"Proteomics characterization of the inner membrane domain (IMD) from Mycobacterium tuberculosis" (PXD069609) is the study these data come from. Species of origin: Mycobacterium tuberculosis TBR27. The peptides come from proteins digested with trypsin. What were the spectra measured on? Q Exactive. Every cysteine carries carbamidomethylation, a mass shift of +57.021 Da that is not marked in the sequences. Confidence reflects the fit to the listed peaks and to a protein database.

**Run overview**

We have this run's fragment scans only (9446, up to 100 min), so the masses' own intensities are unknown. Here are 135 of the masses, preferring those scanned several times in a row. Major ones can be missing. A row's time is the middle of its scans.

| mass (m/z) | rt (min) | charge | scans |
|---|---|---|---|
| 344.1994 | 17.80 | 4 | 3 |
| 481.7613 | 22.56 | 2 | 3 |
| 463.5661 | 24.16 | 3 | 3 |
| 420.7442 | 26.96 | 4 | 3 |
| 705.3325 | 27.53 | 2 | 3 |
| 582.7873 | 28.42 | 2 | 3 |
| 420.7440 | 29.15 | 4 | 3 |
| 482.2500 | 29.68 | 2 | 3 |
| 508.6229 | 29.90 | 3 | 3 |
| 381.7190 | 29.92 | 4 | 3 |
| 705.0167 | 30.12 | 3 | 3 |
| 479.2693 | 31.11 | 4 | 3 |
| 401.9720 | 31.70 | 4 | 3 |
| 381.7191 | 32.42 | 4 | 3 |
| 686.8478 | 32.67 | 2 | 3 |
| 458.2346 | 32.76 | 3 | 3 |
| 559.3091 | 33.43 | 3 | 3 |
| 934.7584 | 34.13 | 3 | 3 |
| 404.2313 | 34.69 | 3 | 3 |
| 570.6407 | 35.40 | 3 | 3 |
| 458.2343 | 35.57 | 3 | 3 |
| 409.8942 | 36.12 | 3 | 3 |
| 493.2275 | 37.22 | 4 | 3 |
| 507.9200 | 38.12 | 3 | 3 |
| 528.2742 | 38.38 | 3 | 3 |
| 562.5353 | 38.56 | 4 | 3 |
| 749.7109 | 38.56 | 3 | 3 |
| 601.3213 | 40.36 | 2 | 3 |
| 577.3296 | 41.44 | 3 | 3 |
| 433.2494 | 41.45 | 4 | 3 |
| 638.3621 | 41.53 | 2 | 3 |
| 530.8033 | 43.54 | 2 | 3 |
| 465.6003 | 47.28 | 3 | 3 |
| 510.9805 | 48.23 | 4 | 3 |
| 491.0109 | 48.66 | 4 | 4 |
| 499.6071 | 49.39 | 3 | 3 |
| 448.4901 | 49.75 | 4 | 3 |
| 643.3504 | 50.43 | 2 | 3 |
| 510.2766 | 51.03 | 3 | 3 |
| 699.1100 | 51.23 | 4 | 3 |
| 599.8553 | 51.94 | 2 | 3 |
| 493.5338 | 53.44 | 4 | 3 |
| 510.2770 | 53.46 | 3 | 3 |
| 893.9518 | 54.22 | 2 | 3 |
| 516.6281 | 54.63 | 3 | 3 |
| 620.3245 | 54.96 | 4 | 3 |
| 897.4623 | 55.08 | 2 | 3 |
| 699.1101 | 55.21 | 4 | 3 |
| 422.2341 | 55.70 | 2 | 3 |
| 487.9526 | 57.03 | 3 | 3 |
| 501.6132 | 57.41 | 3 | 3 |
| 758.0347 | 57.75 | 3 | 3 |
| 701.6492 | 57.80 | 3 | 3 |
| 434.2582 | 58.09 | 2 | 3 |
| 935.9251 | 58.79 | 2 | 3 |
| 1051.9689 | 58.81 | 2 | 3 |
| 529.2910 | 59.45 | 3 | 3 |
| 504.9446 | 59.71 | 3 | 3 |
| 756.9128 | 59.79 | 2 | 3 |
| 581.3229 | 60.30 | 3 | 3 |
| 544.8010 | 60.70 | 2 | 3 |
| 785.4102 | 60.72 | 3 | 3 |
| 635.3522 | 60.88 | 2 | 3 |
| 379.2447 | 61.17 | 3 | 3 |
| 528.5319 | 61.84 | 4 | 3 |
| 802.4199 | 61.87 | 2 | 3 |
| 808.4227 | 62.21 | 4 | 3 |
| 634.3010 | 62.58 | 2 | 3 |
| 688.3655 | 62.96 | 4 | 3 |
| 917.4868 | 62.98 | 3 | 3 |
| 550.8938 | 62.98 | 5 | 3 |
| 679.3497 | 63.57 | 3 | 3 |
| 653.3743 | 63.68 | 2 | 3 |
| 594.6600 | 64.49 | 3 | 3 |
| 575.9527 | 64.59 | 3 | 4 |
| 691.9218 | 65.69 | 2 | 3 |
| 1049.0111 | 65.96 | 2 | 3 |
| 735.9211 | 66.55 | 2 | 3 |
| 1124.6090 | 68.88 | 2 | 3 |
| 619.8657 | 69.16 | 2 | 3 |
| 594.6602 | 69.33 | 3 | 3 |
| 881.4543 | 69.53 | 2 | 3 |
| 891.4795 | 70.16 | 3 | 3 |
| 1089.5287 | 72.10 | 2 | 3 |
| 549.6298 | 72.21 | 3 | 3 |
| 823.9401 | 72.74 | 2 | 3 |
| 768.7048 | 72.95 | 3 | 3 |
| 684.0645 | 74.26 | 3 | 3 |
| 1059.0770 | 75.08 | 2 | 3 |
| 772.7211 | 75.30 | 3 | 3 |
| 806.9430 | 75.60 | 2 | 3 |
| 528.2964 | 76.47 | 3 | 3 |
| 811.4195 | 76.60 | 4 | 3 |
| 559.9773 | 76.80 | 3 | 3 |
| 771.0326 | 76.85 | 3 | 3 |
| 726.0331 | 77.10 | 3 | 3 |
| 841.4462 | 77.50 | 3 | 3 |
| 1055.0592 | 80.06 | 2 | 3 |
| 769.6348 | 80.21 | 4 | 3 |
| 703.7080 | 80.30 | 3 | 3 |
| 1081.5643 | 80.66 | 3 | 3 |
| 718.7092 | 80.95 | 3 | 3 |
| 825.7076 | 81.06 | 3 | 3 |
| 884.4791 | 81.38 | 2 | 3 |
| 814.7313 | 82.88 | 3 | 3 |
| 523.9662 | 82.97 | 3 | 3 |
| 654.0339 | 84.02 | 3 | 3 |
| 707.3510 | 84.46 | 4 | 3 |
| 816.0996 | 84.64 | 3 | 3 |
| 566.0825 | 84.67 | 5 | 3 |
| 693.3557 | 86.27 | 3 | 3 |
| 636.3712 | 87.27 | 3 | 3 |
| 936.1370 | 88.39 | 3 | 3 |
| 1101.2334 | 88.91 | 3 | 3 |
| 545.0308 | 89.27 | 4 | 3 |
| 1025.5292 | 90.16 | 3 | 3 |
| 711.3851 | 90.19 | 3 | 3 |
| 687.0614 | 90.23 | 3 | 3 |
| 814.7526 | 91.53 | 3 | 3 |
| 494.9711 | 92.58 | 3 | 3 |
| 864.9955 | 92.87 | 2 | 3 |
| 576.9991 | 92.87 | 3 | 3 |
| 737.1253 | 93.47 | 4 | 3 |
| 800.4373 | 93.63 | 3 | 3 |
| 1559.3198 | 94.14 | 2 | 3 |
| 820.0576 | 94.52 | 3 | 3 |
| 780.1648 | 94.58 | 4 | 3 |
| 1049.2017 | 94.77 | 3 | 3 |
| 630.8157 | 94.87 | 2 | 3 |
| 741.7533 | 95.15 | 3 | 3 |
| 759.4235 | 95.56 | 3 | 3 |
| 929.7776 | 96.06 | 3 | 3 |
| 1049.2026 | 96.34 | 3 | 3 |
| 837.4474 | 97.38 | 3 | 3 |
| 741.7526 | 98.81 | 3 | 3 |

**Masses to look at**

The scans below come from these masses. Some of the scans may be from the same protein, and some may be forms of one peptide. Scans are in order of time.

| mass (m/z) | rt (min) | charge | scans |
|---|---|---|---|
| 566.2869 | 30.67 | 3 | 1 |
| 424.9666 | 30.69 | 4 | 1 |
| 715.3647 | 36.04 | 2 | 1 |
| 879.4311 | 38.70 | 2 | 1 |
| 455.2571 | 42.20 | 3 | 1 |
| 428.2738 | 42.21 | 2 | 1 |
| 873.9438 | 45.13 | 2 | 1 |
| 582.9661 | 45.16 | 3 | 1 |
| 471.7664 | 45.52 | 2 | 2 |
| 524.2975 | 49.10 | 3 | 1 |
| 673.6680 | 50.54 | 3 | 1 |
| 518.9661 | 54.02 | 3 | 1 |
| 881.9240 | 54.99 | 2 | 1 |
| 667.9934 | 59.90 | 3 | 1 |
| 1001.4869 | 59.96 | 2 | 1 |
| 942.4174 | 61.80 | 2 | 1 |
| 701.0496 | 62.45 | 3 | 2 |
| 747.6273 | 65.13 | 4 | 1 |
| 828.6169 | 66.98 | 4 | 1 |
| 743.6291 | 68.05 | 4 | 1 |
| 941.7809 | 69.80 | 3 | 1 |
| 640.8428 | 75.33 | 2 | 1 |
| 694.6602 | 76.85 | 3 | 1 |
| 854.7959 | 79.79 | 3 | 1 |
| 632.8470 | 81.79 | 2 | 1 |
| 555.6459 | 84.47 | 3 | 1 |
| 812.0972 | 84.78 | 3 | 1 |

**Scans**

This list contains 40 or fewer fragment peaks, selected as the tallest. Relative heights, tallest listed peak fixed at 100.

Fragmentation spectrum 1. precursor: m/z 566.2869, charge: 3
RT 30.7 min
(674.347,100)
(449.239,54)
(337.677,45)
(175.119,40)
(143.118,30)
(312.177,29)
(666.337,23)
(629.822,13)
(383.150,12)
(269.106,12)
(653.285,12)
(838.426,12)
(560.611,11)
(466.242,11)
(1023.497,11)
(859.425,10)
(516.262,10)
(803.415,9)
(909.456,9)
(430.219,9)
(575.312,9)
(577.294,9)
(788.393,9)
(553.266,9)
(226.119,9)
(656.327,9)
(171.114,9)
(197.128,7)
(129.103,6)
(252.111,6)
Fragment assignments:
- y5, 674.35
- y3, 449.24
- y5++, 337.68
- y1, 175.12
- a2, 143.12
- y2, 312.18
- b6, 666.34
- y11++, 629.82
- internal MHN, 383.15
- internal MH, 269.11
- b8, 838.43
- precursor-NH3+++, 560.61
- internal HNLT, 466.24
- b10, 1023.50
- y7, 859.43
- y9++, 516.26
- b9, 909.46
- y7++, 430.22
- y4, 577.29
- y6, 788.39
- b5, 553.27
- internal PQ, 226.12
- b2, 171.11
- internal HN, 252.11
First choice: GIMHNLTAANPQHHR
Posterior probability: 99%
Runners-up: -

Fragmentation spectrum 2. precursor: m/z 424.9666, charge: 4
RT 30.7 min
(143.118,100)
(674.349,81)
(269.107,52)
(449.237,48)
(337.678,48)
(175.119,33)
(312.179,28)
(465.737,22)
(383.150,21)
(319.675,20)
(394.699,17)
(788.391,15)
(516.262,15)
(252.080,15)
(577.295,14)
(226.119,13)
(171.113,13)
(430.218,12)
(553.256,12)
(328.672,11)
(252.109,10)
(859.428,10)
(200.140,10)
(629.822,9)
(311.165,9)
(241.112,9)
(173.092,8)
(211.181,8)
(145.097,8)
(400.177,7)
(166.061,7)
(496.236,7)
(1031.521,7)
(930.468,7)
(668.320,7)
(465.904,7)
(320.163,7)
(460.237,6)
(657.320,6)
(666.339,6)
Same neutral mass as scan 1, in a different charge state and at about the same time. Recurring here: scan 1's y4, y5, y5++, y6, y7, y7++, y9++ and y11++.
Fragment assignments:
- a2, 143.12
- y5, 674.35
- internal MH, 269.11
- y3, 449.24
- y5++, 337.68
- y1, 175.12
- y2, 312.18
- y8++, 465.74
- internal MHN, 383.15
- y6++, 394.70
- y6, 788.39
- y9++, 516.26
- y4, 577.30
- internal PQ, 226.12
- b2, 171.11
- y7++, 430.22
- b5, 553.26
- internal HN, 252.11
- y7, 859.43
- y11++, 629.82
- internal MH-CO, 241.11
- internal TA, 173.09
- internal TA-CO, 145.10
- internal IMHN, 496.24
- y9, 1031.52
- y8, 930.47
- y12+++, 465.90
- y5-NH3, 657.32
- b6, 666.34
First choice: GIMHNLTAANPQHHR
Posterior probability: 99%
Runners-up: -

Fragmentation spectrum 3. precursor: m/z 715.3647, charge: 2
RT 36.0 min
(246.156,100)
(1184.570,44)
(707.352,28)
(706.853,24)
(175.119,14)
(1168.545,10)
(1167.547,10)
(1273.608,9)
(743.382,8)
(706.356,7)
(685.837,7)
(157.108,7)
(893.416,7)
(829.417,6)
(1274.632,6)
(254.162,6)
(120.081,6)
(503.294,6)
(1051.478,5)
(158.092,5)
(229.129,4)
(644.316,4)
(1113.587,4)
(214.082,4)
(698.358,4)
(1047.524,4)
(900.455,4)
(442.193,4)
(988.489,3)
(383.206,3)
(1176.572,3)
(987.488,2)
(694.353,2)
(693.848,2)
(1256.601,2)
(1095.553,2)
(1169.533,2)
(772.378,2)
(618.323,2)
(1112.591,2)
Fragment assignments:
- y2, 246.16
- b10, 1184.57
- precursor-NH3++ isotope, 707.35
- precursor-NH3++, 706.85
- y1, 175.12
- b10-NH3 isotope, 1168.55
- b10-NH3, 1167.55
- y11, 1273.61
- b6, 743.38
- precursor-H2O++, 706.36
- y1-H2O, 157.11
- y11 isotope, 1274.63
- b2, 254.16
- imm F, 120.08
- y1-NH3, 158.09
- y2-NH3, 229.13
- b5, 644.32
- y9, 1047.52
- y8, 900.46
- internal PTQD, 442.19
- b3, 383.21
- y10, 1176.57
- y11-NH3, 1256.60
- b10-NH3 2nd isotope, 1169.53
First choice: RPEFNVPTQDAR
Posterior probability: 99%
Runners-up: -

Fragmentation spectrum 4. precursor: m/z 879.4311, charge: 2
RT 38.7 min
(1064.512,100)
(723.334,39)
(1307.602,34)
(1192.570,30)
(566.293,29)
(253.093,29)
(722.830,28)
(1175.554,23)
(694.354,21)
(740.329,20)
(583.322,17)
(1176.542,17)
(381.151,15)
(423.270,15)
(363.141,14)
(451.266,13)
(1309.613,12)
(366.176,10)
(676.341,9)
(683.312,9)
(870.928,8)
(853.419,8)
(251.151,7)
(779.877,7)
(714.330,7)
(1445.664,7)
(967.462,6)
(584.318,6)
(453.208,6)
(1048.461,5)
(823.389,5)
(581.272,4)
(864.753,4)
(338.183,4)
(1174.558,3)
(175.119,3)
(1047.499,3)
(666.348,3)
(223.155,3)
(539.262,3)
Fragment assignments:
- y11, 1064.51
- y14++ isotope, 723.33
- y13, 1307.60
- y12, 1192.57
- b5, 566.29
- internal HD, 253.09
- y14++, 722.83
- y12-NH3, 1175.55
- b6, 694.35
- y8, 740.33
- y12-NH3 isotope, 1176.54
- internal HDQ, 381.15
- a4, 423.27
- b4, 451.27
- internal IHD, 366.18
- b6-H2O, 676.34
- y7, 683.31
- precursor-NH3++, 870.93
- y9, 853.42
- internal IH, 251.15
- y10, 967.46
- internal SIHD, 453.21
- internal SIH, 338.18
- y12-H2O, 1174.56
- y1, 175.12
- y11-NH3, 1047.50
- a6, 666.35
- internal IH-CO, 223.16
- y5, 539.26
First choice: LSIHDQPNLGGSGGYSR
Posterior probability: 99%
Runners-up: -

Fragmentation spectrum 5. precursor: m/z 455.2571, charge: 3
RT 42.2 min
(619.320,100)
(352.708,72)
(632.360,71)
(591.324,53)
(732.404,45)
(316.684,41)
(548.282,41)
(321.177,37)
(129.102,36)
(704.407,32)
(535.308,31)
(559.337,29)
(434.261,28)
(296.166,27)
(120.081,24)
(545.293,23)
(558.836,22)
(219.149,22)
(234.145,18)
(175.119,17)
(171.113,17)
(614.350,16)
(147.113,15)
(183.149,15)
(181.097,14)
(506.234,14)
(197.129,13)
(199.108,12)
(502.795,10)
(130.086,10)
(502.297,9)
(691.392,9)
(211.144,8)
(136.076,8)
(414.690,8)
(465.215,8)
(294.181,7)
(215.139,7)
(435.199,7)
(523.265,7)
Fragment assignments:
- b5, 619.32
- y6, 632.36
- a5, 591.32
- b6, 732.40
- y6++, 316.68
- b4, 548.28
- y3, 321.18
- y1-H2O, 129.10
- a6, 704.41
- y5, 535.31
- y4, 434.26
- y2, 234.15
- internal PT-CO, 171.11
- y6-H2O, 614.35
- y1, 147.11
- internal LP-CO, 183.15
- internal PT-H2O, 181.10
- internal YRDA, 506.23
- internal TL-H2O, 197.13
- internal PT, 199.11
- y1-NH3, 130.09
- internal LP, 211.14
- imm Y, 136.08
- internal TL, 215.14
- internal YRD, 435.20
First choice: IYRDALPTLSSK
Posterior probability: 99%
Runners-up: -

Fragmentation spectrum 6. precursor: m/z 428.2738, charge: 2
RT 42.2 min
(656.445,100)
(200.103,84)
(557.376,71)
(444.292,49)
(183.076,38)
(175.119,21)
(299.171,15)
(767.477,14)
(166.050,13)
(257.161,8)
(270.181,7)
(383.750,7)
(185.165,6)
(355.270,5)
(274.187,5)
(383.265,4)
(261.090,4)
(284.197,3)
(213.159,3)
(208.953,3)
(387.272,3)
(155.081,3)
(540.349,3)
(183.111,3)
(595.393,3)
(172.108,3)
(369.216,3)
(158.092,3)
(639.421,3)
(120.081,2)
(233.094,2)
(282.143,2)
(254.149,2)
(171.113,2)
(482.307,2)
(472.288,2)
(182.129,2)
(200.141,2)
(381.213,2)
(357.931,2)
Fragment assignments:
- y6, 656.45
- b2, 200.10
- y5, 557.38
- y4, 444.29
- b2-NH3, 183.08
- y1, 175.12
- b3, 299.17
- y7-NH3, 767.48
- y2-NH3, 257.16
- internal VIG, 270.18
- internal VI-CO, 185.17
- y2, 274.19
- internal VIGL, 383.27
- internal IGL, 284.20
- internal VI, 213.16
- y3, 387.27
- y5-NH3, 540.35
- a2, 172.11
- y1-NH3, 158.09
- y6-NH3, 639.42
- b3-NH3, 282.14
- internal IG, 171.11
First choice: AQVIGLVR
Posterior probability: 99%
Runners-up: -

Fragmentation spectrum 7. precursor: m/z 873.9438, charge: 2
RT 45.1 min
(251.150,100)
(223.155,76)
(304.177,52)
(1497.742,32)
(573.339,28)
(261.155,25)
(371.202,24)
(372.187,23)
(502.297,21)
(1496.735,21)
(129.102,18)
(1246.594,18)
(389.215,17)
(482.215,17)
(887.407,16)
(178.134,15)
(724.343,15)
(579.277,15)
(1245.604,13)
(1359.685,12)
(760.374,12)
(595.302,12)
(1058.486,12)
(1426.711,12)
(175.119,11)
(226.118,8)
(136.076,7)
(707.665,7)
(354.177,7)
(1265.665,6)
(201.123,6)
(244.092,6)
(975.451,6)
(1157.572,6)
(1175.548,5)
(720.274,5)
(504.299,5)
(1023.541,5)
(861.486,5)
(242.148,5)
Fragment assignments:
- b2, 251.15
- a2, 223.16
- b3-H2O, 304.18
- y13 isotope, 1497.74
- y5, 573.34
- y2, 261.16
- y3-H2O, 371.20
- y3-NH3, 372.19
- y4, 502.30
- y13, 1496.74
- y1-H2O, 129.10
- b11 isotope, 1246.59
- y3, 389.22
- b4, 482.22
- b7, 887.41
- b6, 724.34
- b11, 1245.60
- b5, 595.30
- imm Y, 136.08
- y11, 1265.67
- internal TV, 201.12
- y9, 1023.54
- internal IQ, 242.15
First choice: HLACLEYSTVAIQNK
Posterior probability: 99%
Runners-up: -

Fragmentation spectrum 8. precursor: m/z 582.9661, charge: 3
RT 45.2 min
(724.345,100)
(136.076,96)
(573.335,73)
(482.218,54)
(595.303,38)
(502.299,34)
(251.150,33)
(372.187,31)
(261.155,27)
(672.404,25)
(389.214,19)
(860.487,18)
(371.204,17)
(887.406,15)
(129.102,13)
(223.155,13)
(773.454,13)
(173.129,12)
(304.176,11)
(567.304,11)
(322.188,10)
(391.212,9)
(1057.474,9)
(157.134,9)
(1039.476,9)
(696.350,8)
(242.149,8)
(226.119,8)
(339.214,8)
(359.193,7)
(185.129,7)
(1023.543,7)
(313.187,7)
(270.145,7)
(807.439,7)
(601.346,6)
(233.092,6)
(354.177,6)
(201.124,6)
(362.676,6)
Same neutral mass as scan 7, in a different charge state and at about the same time. The peaks in common include scan 7's b5, b6, b7, y2, y3, y4, y5 and y9.
Fragment assignments:
- b6, 724.35
- imm Y, 136.08
- y5, 573.34
- b4, 482.22
- b5, 595.30
- y4, 502.30
- b2, 251.15
- y3-NH3, 372.19
- y2, 261.16
- y6, 672.40
- y3, 389.21
- y8, 860.49
- y3-H2O, 371.20
- b7, 887.41
- y1-H2O, 129.10
- a2, 223.16
- y7, 773.45
- internal TV-CO, 173.13
- b3-H2O, 304.18
- a5, 567.30
- b3, 322.19
- b9-H2O, 1057.47
- internal LA-CO, 157.13
- a6, 696.35
- internal IQ, 242.15
- internal STVA, 359.19
- internal LA, 185.13
- y9, 1023.54
- internal AIQ, 313.19
- internal TV, 201.12
- b6++, 362.68
First choice: HLACLEYSTVAIQNK
Posterior probability: 99%
Runners-up: -

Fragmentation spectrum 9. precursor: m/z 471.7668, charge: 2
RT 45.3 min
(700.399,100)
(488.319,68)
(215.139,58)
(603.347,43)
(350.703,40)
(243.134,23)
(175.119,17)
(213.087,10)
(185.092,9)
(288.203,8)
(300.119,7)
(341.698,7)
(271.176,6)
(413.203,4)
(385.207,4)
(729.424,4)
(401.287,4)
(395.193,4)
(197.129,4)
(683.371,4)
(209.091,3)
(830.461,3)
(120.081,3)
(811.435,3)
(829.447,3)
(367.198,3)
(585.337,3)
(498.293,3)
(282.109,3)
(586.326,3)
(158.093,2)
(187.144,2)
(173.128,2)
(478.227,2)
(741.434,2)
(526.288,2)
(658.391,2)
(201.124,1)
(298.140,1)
Fragment assignments:
- y6, 700.40
- y4, 488.32
- a2, 215.14
- y5, 603.35
- y6++, 350.70
- b2, 243.13
- y1, 175.12
- internal PD, 213.09
- internal PD-CO, 185.09
- y2, 288.20
- internal PDS, 300.12
- y6-H2O++, 341.70
- y2-NH3, 271.18
- internal PDSI, 413.20
- y3, 401.29
- y6-NH3, 683.37
- y7 isotope, 830.46
- y7-H2O, 811.44
- y7, 829.45
- y5-H2O, 585.34
- internal PDS-H2O, 282.11
- y5-NH3, 586.33
- y1-NH3, 158.09
- internal SI-CO, 173.13
- internal PDSIL, 526.29
- internal SI, 201.12
First choice: LEPDSILR
Posterior probability: 99%
Runners-up: -

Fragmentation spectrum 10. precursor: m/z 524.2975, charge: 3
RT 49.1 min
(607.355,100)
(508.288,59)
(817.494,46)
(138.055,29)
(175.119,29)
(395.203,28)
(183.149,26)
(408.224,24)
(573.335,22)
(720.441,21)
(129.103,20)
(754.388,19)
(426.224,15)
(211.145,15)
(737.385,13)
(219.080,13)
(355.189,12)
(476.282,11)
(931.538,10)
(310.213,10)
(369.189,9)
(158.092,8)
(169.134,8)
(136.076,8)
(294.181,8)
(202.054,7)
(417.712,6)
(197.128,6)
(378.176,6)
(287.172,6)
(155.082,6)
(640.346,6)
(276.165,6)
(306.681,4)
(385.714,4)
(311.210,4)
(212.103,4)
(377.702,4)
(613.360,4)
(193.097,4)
Fragment assignments:
- y5, 607.36
- y4, 508.29
- y7, 817.49
- y1, 175.12
- y3, 395.20
- internal PL-CO, 183.15
- internal PPVN, 408.22
- y6, 720.44
- b7, 754.39
- b8++, 426.22
- internal PL, 211.15
- b2, 219.08
- y8, 931.54
- internal PLV, 310.21
- b7-NH3++, 369.19
- y1-NH3, 158.09
- internal PV-CO, 169.13
- imm Y, 136.08
- internal PPV, 294.18
- b8-NH3++, 417.71
- internal PV, 197.13
- y3-NH3, 378.18
- b2-CH4SO, 155.08
- b6, 640.35
- internal NP, 212.10
- b7++, 377.70
First choice: AM(ox)KPPVNPLVIGYR
Posterior probability: 99%
Runners-up: -

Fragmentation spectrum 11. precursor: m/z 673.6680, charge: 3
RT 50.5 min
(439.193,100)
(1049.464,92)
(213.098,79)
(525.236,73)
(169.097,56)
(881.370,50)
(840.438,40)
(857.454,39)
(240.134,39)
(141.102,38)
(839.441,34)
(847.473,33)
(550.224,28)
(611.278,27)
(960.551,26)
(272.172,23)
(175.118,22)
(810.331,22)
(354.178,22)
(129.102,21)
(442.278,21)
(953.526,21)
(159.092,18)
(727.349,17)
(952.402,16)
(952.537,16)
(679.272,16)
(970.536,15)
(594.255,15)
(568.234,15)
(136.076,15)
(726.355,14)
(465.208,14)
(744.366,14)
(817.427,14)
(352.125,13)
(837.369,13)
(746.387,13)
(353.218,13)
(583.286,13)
Fragment assignments:
- y4, 439.19
- y10, 1049.46
- y2, 213.10
- y10++, 525.24
- internal PA, 169.10
- y8, 881.37
- b7, 857.45
- b2-NH3, 240.13
- internal PA-CO, 141.10
- b15++, 839.44
- y5-H2O, 550.22
- internal PAANQE, 611.28
- y7, 810.33
- internal PAAN, 354.18
- imm W, 159.09
- b6-NH3, 727.35
- y9, 952.40
- b8-H2O, 952.54
- y6-NH3, 679.27
- b8, 970.54
- y5, 568.23
- b6-H2O, 726.36
- b6, 744.37
- internal LPAA, 353.22
First choice: QKWETALLPAANQEPEHG
Posterior probability: 99%
Runners-up: -

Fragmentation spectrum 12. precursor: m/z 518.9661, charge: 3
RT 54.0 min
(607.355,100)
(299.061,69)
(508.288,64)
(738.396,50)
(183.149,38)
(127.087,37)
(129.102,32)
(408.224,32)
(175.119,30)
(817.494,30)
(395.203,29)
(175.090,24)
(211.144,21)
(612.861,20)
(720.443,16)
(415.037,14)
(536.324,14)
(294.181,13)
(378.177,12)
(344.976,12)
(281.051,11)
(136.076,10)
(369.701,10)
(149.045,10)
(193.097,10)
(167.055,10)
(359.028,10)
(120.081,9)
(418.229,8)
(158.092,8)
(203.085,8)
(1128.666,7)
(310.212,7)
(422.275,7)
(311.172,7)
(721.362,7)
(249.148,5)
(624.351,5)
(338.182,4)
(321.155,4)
Relative to scan 10, this peptide measures about 15.99 Da lighter. Shared peaks include that scan's y1, y3, y4, y5, y6 and y7. Moved by the same mass, divided by the ion's charge: scan 10's b2 to 203.09, b6 to 624.35, b7 to 738.40, b7++ to 369.70, b8++ to 418.23.
Fragment assignments:
- y5, 607.36
- y4, 508.29
- b7, 738.40
- internal PL-CO, 183.15
- internal PPVN, 408.22
- y1, 175.12
- y7, 817.49
- y3, 395.20
- a2, 175.09
- internal PL, 211.14
- y11++, 612.86
- y6, 720.44
- internal PPV, 294.18
- y3-NH3, 378.18
- imm Y, 136.08
- b7++, 369.70
- b8++, 418.23
- y1-NH3, 158.09
- b2, 203.09
- internal PLV, 310.21
- internal KPPV, 422.28
- internal PVN, 311.17
- b6, 624.35
- y2, 338.18
- y2-NH3, 321.16
First choice: AMKPPVNPLVIGYR
Posterior probability: 99%
Runners-up: -

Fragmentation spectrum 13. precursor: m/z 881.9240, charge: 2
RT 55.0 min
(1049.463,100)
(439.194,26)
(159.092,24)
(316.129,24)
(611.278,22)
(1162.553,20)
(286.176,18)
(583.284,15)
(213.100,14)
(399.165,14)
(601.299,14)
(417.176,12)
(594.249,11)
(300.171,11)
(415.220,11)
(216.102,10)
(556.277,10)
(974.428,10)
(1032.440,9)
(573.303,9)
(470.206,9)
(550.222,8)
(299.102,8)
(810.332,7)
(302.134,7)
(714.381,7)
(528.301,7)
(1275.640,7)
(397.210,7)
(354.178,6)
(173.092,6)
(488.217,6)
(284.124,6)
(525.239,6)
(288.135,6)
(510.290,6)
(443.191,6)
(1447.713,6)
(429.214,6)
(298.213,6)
Compared with scan 11, this peptide measures about 256.15 Da lighter. Recurring here: scan 11's y2, y4, y7, y10 and y10++. Moved by the same mass: scan 11's b6 to 488.22 (b4 here), b7 to 601.30 (b5 here), b8 to 714.38 (b6 here).
Fragment assignments:
- y10, 1049.46
- y4, 439.19
- imm W, 159.09
- b2, 316.13
- internal PAANQE, 611.28
- y11, 1162.55
- internal TAL, 286.18
- b5-H2O, 583.28
- y2, 213.10
- b3-H2O, 399.17
- b5, 601.30
- b3, 417.18
- internal ETAL, 415.22
- y10-NH3, 1032.44
- a5, 573.30
- b4-H2O, 470.21
- y5-H2O, 550.22
- y7, 810.33
- internal ETA, 302.13
- b6, 714.38
- y12, 1275.64
- internal PAAN, 354.18
- internal TA, 173.09
- b4, 488.22
- internal ETA-H2O, 284.12
- y10++, 525.24
- a2, 288.14
- internal ANQE, 443.19
- y14, 1447.71
- internal ALL, 298.21
First choice: WETALLPAANQEPEHG
Posterior probability: 99%
Runners-up: -

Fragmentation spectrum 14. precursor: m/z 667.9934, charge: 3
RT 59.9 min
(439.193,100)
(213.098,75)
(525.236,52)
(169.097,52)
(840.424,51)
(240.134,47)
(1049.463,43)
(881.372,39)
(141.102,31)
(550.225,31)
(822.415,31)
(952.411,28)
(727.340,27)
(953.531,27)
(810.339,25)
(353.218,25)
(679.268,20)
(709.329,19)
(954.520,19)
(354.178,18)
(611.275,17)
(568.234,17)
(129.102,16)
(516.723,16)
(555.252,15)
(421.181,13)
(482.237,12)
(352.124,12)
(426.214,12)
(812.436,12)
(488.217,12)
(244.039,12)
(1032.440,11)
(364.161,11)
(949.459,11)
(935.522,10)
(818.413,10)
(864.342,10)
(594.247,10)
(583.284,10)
Against scan 11, the neutral mass is about 17.02 Da lighter. Shared peaks include that scan's y2, y4, y5, y7, y8, y9, y10 and y10++. Moved by the same mass: scan 11's b6 to 727.34, b7 to 840.42.
Fragment assignments:
- y4, 439.19
- y2, 213.10
- y10++, 525.24
- internal PA, 169.10
- b7, 840.42
- b2, 240.13
- y10, 1049.46
- y8, 881.37
- internal PA-CO, 141.10
- y5-H2O, 550.23
- b7-H2O, 822.42
- y9, 952.41
- b6, 727.34
- y7, 810.34
- internal LPAA, 353.22
- y6-NH3, 679.27
- b6-H2O, 709.33
- internal PAAN, 354.18
- internal PAANQE, 611.28
- y5, 568.23
- y10-NH3++, 516.72
- b4, 555.25
- y4-H2O, 421.18
- internal PAANQ, 482.24
- b3, 426.21
- a7, 812.44
- internal WETA, 488.22
- y10-NH3, 1032.44
- internal PEH, 364.16
- y8-NH3, 864.34
First choice: (pyro)-QKWETALLPAANQEPEHG
Posterior probability: 99%
Runners-up: -

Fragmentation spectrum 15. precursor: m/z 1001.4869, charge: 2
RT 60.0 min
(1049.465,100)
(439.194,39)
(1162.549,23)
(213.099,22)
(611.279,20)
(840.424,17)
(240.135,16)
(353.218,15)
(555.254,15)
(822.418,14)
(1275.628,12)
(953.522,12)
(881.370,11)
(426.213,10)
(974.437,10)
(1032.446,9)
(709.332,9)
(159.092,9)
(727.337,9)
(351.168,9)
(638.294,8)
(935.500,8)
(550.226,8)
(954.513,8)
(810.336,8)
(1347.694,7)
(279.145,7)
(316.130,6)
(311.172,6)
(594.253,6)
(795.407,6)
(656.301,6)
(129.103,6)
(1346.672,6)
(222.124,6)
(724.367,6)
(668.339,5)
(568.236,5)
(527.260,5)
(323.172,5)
The same neutral mass as scan 14, at another charge and at about the same time. Shared peaks include that scan's b6, b7, y2, y4, y5, y7, y8 and y10.
Fragment assignments:
- y10, 1049.47
- y4, 439.19
- y11, 1162.55
- y2, 213.10
- internal PAANQE, 611.28
- b7, 840.42
- b2, 240.14
- internal LPAA, 353.22
- b4, 555.25
- b7-H2O, 822.42
- y12, 1275.63
- b8, 953.52
- y8, 881.37
- b3, 426.21
- y10-NH3, 1032.45
- b6-H2O, 709.33
- imm W, 159.09
- b6, 727.34
- b5-H2O, 638.29
- b8-H2O, 935.50
- y5-H2O, 550.23
- b8 isotope, 954.51
- y7, 810.34
- y13 isotope, 1347.69
- internal WE, 316.13
- b5, 656.30
- y13, 1346.67
- b2-H2O, 222.12
- y14++, 724.37
- y5, 568.24
- a4, 527.26
First choice: (pyro)-QKWETALLPAANQEPEHG
Posterior probability: 99%
Runners-up: -

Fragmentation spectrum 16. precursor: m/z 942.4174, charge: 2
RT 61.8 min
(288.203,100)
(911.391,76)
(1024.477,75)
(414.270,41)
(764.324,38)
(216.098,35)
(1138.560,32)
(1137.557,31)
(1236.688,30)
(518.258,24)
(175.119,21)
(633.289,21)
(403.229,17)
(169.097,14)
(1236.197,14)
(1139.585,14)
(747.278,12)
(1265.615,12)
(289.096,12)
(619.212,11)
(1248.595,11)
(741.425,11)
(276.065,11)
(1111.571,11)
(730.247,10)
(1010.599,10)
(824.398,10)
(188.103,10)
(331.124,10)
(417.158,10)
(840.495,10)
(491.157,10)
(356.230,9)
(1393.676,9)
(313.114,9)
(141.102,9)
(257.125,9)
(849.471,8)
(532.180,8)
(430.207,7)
Fragment assignments:
- y2, 288.20
- y7, 911.39
- y8, 1024.48
- y6, 764.32
- b2, 216.10
- y9 isotope, 1138.56
- y9, 1137.56
- y4, 518.26
- y1, 175.12
- y5, 633.29
- y3, 403.23
- b6, 747.28
- y10, 1265.62
- internal CQ, 289.10
- b5, 619.21
- y10-NH3, 1248.60
- internal DC, 276.07
- b6-NH3, 730.25
- a2, 188.10
- b3, 331.12
- internal CQQ, 417.16
- b4, 491.16
- y11, 1393.68
- b3-H2O, 313.11
- internal QQ, 257.13
- internal DCQQ, 532.18
First choice: NTDCQQILFMDDDIR
Posterior probability: 99%
Runners-up: -

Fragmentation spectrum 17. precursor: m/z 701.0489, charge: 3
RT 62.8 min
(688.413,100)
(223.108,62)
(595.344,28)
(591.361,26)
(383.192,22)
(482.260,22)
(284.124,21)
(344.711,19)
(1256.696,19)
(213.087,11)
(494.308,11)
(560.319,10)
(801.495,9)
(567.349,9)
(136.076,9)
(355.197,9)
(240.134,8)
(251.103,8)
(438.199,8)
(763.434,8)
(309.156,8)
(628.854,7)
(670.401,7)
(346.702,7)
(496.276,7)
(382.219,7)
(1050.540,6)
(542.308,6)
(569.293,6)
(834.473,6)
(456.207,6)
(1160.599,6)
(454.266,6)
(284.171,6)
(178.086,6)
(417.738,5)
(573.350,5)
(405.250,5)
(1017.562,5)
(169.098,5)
Fragment assignments:
- y6, 688.41
- a2, 223.11
- internal PDAVVL, 595.34
- y5, 591.36
- internal PDAV, 383.19
- internal PDAVV, 482.26
- internal PDA, 284.12
- y6++, 344.71
- y12, 1256.70
- internal PD, 213.09
- y4, 494.31
- y7, 801.50
- imm Y, 136.08
- internal PAA, 240.13
- b2, 251.10
- y12++, 628.85
- internal PPPLH, 542.31
- internal PAASEL, 569.29
- internal PAASE, 456.21
- y2, 284.17
- internal LPPP, 405.25
- y9, 1017.56
- internal PA, 169.10
First choice: SYPDAVVLPAASELPPPLHK
Posterior probability: 90%
Runners-up: -

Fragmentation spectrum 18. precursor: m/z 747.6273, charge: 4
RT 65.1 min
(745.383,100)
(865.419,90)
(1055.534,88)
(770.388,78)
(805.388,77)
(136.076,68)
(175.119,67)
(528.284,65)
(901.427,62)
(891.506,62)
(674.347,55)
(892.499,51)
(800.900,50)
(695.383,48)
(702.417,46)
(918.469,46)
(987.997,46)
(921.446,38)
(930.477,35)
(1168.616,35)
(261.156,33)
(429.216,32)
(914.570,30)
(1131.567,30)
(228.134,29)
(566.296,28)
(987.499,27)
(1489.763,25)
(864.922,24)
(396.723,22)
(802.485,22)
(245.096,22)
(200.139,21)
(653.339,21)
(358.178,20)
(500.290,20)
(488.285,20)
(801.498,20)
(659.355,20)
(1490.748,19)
Fragment assignments:
- y13++, 745.38
- y15-NH3++, 865.42
- y9, 1055.53
- b8, 770.39
- y7, 805.39
- y1, 175.12
- b5, 528.28
- b9, 901.43
- y6, 674.35
- y14-H2O++, 800.90
- y8, 918.47
- y17++ isotope, 988.00
- y16++, 930.48
- y10, 1168.62
- b4, 429.22
- internal LN, 228.13
- y17++, 987.50
- y13, 1489.76
- y15-H2O++, 864.92
- internal PM(ox), 245.10
- internal LN-CO, 200.14
- y11++, 653.34
- internal PM(ox)L, 358.18
- a5, 500.29
- y4, 488.29
- y13 isotope, 1490.75
First choice: APM(ox)LVGGQMLNLQEPSHLHIMGEVVDR
Posterior probability: 98%
Runners-up: -
Another precursor seems to contribute: RPLVNDPVYGSQLVTQLVNK/3 at m/z 747.42, with y2 261.16, b6 695.38, y6 702.42, b8 891.51, y8 914.57

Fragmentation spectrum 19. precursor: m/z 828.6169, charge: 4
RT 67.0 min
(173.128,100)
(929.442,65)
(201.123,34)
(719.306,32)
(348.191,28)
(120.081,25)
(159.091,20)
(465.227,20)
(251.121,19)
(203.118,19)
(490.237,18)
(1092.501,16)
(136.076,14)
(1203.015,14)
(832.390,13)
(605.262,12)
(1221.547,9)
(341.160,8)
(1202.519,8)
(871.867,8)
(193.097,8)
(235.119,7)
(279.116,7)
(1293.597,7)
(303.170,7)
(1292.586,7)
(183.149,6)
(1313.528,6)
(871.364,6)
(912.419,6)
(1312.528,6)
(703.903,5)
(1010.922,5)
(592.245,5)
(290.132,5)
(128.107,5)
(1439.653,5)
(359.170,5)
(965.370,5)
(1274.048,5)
Fragment assignments:
- a2, 173.13
- y8, 929.44
- b2, 201.12
- y6, 719.31
- b3, 348.19
- imm F, 120.08
- imm W, 159.09
- y8++, 465.23
- internal FM-CO, 251.12
- y4, 490.24
- y9, 1092.50
- imm Y, 136.08
- y20++ isotope, 1203.02
- y7, 832.39
- y5, 605.26
- y10, 1221.55
- y20++, 1202.52
- internal PH, 235.12
- internal FM, 279.12
- y11 isotope, 1293.60
- y11, 1292.59
- y8-NH3, 912.42
- y12, 1439.65
- y3-NH3, 359.17
First choice: SIFMWTAAPHAEYDHDFAEYPLNDNNSR
Posterior probability: 90%
Runners-up: -

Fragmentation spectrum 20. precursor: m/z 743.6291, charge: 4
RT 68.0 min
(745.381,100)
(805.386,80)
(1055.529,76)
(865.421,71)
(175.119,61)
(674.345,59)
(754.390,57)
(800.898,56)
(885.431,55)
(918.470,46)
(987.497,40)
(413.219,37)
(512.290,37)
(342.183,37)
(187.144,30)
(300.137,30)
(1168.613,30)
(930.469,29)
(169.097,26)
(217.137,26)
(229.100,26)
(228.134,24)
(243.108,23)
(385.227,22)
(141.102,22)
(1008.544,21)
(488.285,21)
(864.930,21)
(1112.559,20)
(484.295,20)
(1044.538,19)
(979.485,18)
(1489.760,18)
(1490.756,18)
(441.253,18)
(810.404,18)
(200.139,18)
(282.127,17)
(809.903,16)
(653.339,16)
Against scan 18, this peptide measures about 15.99 Da lighter. Shared peaks include scan 18's y8, y9, y10, y11++, y13, y13++, y16++ and y17++. Shifted by that mass: that scan's b4 to 413.22, b5 to 512.29, b8 to 754.39, b9 to 885.43.
Fragment assignments:
- y13++, 745.38
- y7, 805.39
- y9, 1055.53
- y15-NH3++, 865.42
- y1, 175.12
- y6, 674.35
- b8, 754.39
- y14-H2O++, 800.90
- b9, 885.43
- y8, 918.47
- y17++, 987.50
- b4, 413.22
- b5, 512.29
- internal PML, 342.18
- b3, 300.14
- y10, 1168.61
- y16++, 930.47
- b2, 169.10
- internal PM, 229.10
- internal LN, 228.13
- internal GGQ, 243.11
- a4, 385.23
- a2, 141.10
- y4, 488.29
- y15-H2O++, 864.93
- b11, 1112.56
- a5, 484.30
- y13, 1489.76
- y13 isotope, 1490.76
- internal PMLV, 441.25
- y14++ isotope, 810.40
- internal LN-CO, 200.14
- b3-H2O, 282.13
- y14++, 809.90
- y11++, 653.34
First choice: APMLVGGQMLNLQEPSHLHIMGEVVDR
Posterior probability: 98%
Runners-up: -

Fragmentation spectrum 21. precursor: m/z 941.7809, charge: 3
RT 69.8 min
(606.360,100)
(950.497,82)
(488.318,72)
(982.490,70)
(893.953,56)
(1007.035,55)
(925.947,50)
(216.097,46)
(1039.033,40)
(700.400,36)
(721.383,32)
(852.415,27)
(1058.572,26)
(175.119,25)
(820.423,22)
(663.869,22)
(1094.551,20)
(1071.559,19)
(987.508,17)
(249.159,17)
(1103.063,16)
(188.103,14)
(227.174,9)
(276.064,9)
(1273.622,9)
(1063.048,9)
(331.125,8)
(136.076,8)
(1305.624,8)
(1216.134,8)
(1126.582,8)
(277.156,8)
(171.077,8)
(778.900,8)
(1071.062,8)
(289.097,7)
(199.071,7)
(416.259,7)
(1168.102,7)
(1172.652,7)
Against scan 16, the neutral mass is about 939.50 Da heavier. Shared peaks include scan 16's b2, b3 and y1.
Fragment assignments:
- y10++, 606.36
- y16-CH4SO++, 950.50
- y4, 488.32
- y16++, 982.49
- y15-CH4SO++, 893.95
- y17-CH4SO++, 1007.04
- y15++, 925.95
- b2, 216.10
- y17++, 1039.03
- y6, 700.40
- y12++, 721.38
- y14++, 852.42
- y1, 175.12
- y14-CH4SO++, 820.42
- y11++, 663.87
- y18-NH3++, 1094.55
- y18-CH4SO++ isotope, 1071.56
- y18++, 1103.06
- a2, 188.10
- internal IL, 227.17
- internal DC, 276.06
- b3, 331.13
- y13++, 778.90
- y18-CH4SO++, 1071.06
- internal CQ, 289.10
- b2-NH3, 199.07
First choice: NTDCQQILFM(ox)DDDIRLEPDSILR
Posterior probability: 99%
Runners-up: -

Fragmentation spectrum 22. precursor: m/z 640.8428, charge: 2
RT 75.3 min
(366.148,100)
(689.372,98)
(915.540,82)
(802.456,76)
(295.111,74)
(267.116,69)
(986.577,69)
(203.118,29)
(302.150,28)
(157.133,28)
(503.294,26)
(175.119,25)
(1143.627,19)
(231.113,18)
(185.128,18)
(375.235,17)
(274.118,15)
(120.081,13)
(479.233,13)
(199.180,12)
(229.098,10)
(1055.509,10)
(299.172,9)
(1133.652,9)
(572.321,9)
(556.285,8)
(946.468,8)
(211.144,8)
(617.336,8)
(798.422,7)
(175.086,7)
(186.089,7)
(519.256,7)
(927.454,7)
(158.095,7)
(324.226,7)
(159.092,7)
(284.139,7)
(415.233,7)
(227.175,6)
Fragment assignments:
- b3, 366.15
- y5, 689.37
- y7, 915.54
- y6, 802.46
- b2, 295.11
- a2, 267.12
- y8, 986.58
- b3-CH4SO, 302.15
- internal AL-CO, 157.13
- y4, 503.29
- y1, 175.12
- b2-CH4SO, 231.11
- internal AL, 185.13
- y3, 375.24
- imm F, 120.08
- b4, 479.23
- internal LL-CO, 199.18
- y9, 1133.65
- imm W, 159.09
- b4-CH4SO, 415.23
- internal LL, 227.18
First choice: M(ox)FALLWQSLR
Posterior probability: 99%
Runners-up: -

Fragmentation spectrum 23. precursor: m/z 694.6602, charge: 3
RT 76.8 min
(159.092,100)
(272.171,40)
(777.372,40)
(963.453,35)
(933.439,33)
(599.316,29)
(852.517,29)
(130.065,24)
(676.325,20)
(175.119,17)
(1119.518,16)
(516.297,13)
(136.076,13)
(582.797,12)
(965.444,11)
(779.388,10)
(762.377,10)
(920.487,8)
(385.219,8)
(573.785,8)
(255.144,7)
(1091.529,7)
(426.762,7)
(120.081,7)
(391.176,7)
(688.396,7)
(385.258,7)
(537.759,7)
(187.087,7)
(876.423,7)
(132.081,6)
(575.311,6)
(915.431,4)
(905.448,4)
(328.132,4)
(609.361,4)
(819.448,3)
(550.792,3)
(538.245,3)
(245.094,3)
Fragment assignments:
- imm W, 159.09
- y2, 272.17
- y6, 777.37
- y7, 963.45
- b8, 933.44
- b5, 599.32
- y5, 676.33
- y1, 175.12
- b9, 1119.52
- y4, 516.30
- imm Y, 136.08
- b6, 762.38
- b3, 385.22
- y2-NH3, 255.14
- a9, 1091.53
- y3, 385.26
- b7, 876.42
- b8-H2O, 915.43
- a8, 905.45
First choice: RIDVDYNGWWTCMIPR
Posterior probability: 99%
Runners-up: -

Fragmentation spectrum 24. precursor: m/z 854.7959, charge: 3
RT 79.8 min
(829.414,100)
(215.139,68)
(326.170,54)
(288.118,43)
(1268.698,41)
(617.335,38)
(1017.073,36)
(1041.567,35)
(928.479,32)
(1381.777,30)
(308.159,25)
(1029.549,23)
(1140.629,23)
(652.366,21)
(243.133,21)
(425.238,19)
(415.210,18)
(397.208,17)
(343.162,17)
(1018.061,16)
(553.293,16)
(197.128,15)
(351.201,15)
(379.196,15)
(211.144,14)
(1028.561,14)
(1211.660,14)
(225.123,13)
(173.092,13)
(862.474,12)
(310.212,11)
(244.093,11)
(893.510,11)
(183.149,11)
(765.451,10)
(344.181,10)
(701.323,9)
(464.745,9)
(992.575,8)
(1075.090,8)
Fragment assignments:
- y7, 829.41
- a2, 215.14
- b3-H2O, 326.17
- internal TAD, 288.12
- y12, 1268.70
- y5, 617.34
- y19++, 1017.07
- y9, 1041.57
- y8, 928.48
- y13, 1381.78
- y10, 1140.63
- internal PLVDQV, 652.37
- b2, 243.13
- internal DPLV, 425.24
- b4-H2O, 397.21
- internal VDQ, 343.16
- internal PLVDQ, 553.29
- internal VP, 197.13
- internal PL, 211.14
- y11, 1211.66
- b2-H2O, 225.12
- internal TA, 173.09
- y16++, 862.47
- internal PLV, 310.21
- internal DQ, 244.09
- internal PL-CO, 183.15
- b3, 344.18
- y8++, 464.75
First choice: ELTADPLVDQVIGAVIVPDQGERK
Posterior probability: 99%
Runners-up: -

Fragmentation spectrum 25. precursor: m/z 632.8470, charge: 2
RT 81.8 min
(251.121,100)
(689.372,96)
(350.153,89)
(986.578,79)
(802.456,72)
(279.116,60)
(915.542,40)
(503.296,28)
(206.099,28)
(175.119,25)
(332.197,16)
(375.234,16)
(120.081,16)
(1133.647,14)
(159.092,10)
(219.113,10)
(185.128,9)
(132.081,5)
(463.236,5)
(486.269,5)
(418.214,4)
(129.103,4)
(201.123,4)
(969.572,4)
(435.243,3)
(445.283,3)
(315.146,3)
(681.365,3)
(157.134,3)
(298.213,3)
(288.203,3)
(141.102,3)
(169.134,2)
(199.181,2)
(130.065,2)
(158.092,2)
Relative to scan 22, the neutral mass is about 15.99 Da lighter. Shared peaks include scan 22's y1, y3, y4, y5, y6, y7, y8 and y9. Shifted by that mass: that scan's b2 to 279.12, b3 to 350.15, b4 to 463.24.
Fragment assignments:
- a2, 251.12
- y5, 689.37
- b3, 350.15
- y8, 986.58
- y6, 802.46
- b2, 279.12
- y7, 915.54
- y4, 503.30
- y1, 175.12
- internal FAL, 332.20
- y3, 375.23
- imm F, 120.08
- y9, 1133.65
- imm W, 159.09
- internal FA, 219.11
- internal AL, 185.13
- b4, 463.24
- y4-NH3, 486.27
- internal SL, 201.12
- a4, 435.24
- internal FALL, 445.28
- internal WQ, 315.15
- internal AL-CO, 157.13
- internal ALL, 298.21
- y2, 288.20
- y1-NH3, 158.09
First choice: MFALLWQSLR
Posterior probability: 99%
Runners-up: -

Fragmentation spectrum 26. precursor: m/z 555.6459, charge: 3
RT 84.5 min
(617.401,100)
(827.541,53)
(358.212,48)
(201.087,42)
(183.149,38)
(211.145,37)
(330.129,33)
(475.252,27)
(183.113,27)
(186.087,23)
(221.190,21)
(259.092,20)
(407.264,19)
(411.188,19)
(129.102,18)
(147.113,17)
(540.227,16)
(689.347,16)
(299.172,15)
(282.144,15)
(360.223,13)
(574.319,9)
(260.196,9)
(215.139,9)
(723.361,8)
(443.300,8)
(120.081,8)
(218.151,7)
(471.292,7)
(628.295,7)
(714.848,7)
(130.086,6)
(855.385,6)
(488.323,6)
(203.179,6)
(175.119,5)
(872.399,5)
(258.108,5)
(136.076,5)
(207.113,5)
Fragment assignments:
- y5, 617.40
- y7, 827.54
- internal PLF, 358.21
- internal AEE, 330.13
- a2, 183.11
- y3, 407.26
- b4, 411.19
- y1-H2O, 129.10
- y1, 147.11
- b5, 540.23
- internal LGQ, 299.17
- b3, 282.14
- y2, 260.20
- imm F, 120.08
- internal LPLF, 471.29
- y1-NH3, 130.09
First choice: (pyro)-QVAEELGQPLPLFIK
Posterior probability: 99%
Runners-up: -

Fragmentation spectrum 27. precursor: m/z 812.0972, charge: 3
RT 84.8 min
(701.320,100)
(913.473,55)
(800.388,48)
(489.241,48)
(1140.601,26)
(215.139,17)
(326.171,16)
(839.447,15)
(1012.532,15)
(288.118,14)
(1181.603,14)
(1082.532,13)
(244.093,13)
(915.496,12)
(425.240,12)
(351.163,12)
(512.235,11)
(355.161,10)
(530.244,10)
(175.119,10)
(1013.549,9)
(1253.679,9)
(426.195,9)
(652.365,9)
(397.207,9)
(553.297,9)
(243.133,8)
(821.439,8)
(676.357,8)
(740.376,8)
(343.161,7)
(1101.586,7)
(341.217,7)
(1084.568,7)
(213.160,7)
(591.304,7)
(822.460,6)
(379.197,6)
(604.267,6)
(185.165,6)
Compared with scan 24, this peptide measures about 128.10 Da lighter. The peaks in common include that scan's b2. Moved by the same mass: scan 24's y5 to 489.24 (y4 here), y7 to 701.32 (y6 here), y8 to 800.39 (y7 here), y9 to 913.47 (y8 here), y10 to 1012.53 (y9 here).
Fragment assignments:
- y6, 701.32
- y8, 913.47
- y7, 800.39
- y4, 489.24
- y11, 1140.60
- a2, 215.14
- b3-H2O, 326.17
- b8, 839.45
- y9, 1012.53
- internal TAD, 288.12
- b11, 1181.60
- b10, 1082.53
- internal DQ, 244.09
- internal DPLV, 425.24
- y6++, 351.16
- b5-H2O, 512.24
- b5, 530.24
- y1, 175.12
- y9 isotope, 1013.55
- y12, 1253.68
- internal PLVDQV, 652.37
- b4-H2O, 397.21
- internal PLVDQ, 553.30
- b2, 243.13
- b8-H2O, 821.44
- b7, 740.38
- internal VDQ, 343.16
- internal QVI, 341.22
- internal LV, 213.16
- y5, 604.27
- internal LV-CO, 185.17
First choice: ELTADPLVDQVIGAVIVPDQGER
Posterior probability: 99%
Runners-up: -

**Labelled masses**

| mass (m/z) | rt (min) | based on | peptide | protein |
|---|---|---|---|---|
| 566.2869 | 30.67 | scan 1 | GIMHNLTAANPQHHR | glfT2 |
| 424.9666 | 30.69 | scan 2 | GIMHNLTAANPQHHR | glfT2 |
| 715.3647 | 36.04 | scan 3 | RPEFNVPTQDAR | glfT2 |
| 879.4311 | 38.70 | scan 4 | LSIHDQPNLGGSGGYSR | glfT2 |
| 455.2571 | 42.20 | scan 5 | IYRDALPTLSSK | glfT2 |
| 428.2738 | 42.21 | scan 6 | AQVIGLVR | glfT2 |
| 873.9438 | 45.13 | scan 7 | HLACLEYSTVAIQNK | glfT2 |
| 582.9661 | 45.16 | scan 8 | HLACLEYSTVAIQNK | glfT2 |
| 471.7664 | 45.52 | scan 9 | LEPDSILR | glfT2 |
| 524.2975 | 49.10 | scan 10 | AM(ox)KPPVNPLVIGYR | glfT2 |
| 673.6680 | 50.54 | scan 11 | QKWETALLPAANQEPEHG | glfT2 |
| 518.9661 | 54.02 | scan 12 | AMKPPVNPLVIGYR | glfT2 |
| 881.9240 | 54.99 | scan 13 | WETALLPAANQEPEHG | glfT2 |
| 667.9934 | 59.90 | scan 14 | (pyro)-QKWETALLPAANQEPEHG | glfT2 |
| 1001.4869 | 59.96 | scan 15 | (pyro)-QKWETALLPAANQEPEHG | glfT2 |
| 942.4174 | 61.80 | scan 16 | NTDCQQILFMDDDIR | glfT2 |
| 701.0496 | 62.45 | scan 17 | SYPDAVVLPAASELPPPLHK | glfT2 |
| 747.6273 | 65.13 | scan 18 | APM(ox)LVGGQMLNLQEPSHLHIMGEVVDR | glfT2 |
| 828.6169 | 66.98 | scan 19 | SIFMWTAAPHAEYDHDFAEYPLNDNNSR | glfT2 |
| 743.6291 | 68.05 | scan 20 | APMLVGGQMLNLQEPSHLHIMGEVVDR | glfT2 |
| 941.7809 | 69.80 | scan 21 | NTDCQQILFM(ox)DDDIRLEPDSILR | glfT2 |
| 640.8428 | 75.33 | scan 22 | M(ox)FALLWQSLR | glfT2 |
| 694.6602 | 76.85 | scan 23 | RIDVDYNGWWTCMIPR | glfT2 |
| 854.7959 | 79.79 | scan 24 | ELTADPLVDQVIGAVIVPDQGERK | glfT2 |
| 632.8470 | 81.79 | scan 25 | MFALLWQSLR | glfT2 |
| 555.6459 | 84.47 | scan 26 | (pyro)-QVAEELGQPLPLFIK | glfT2 |
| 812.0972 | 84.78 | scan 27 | ELTADPLVDQVIGAVIVPDQGER | glfT2 |

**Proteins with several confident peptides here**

- Scans 1, 2, 3, 4, 5, 6, 7, 8, 9, 10, 11, 12, 13, 14, 15, 16, 17, 18, 19, 20, 21, 22, 23, 24, 25, 26 and 27: 20 peptides of Galactofuranosyltransferase GlfT2 (glfT2, O53585). These scans cover residues 181-204, 222-238, 246-268, 278-332, 339-369, 430-437, 446-460, 489-508, 511-524, 528-554, 584-593 and 608-637 of its 637 residues.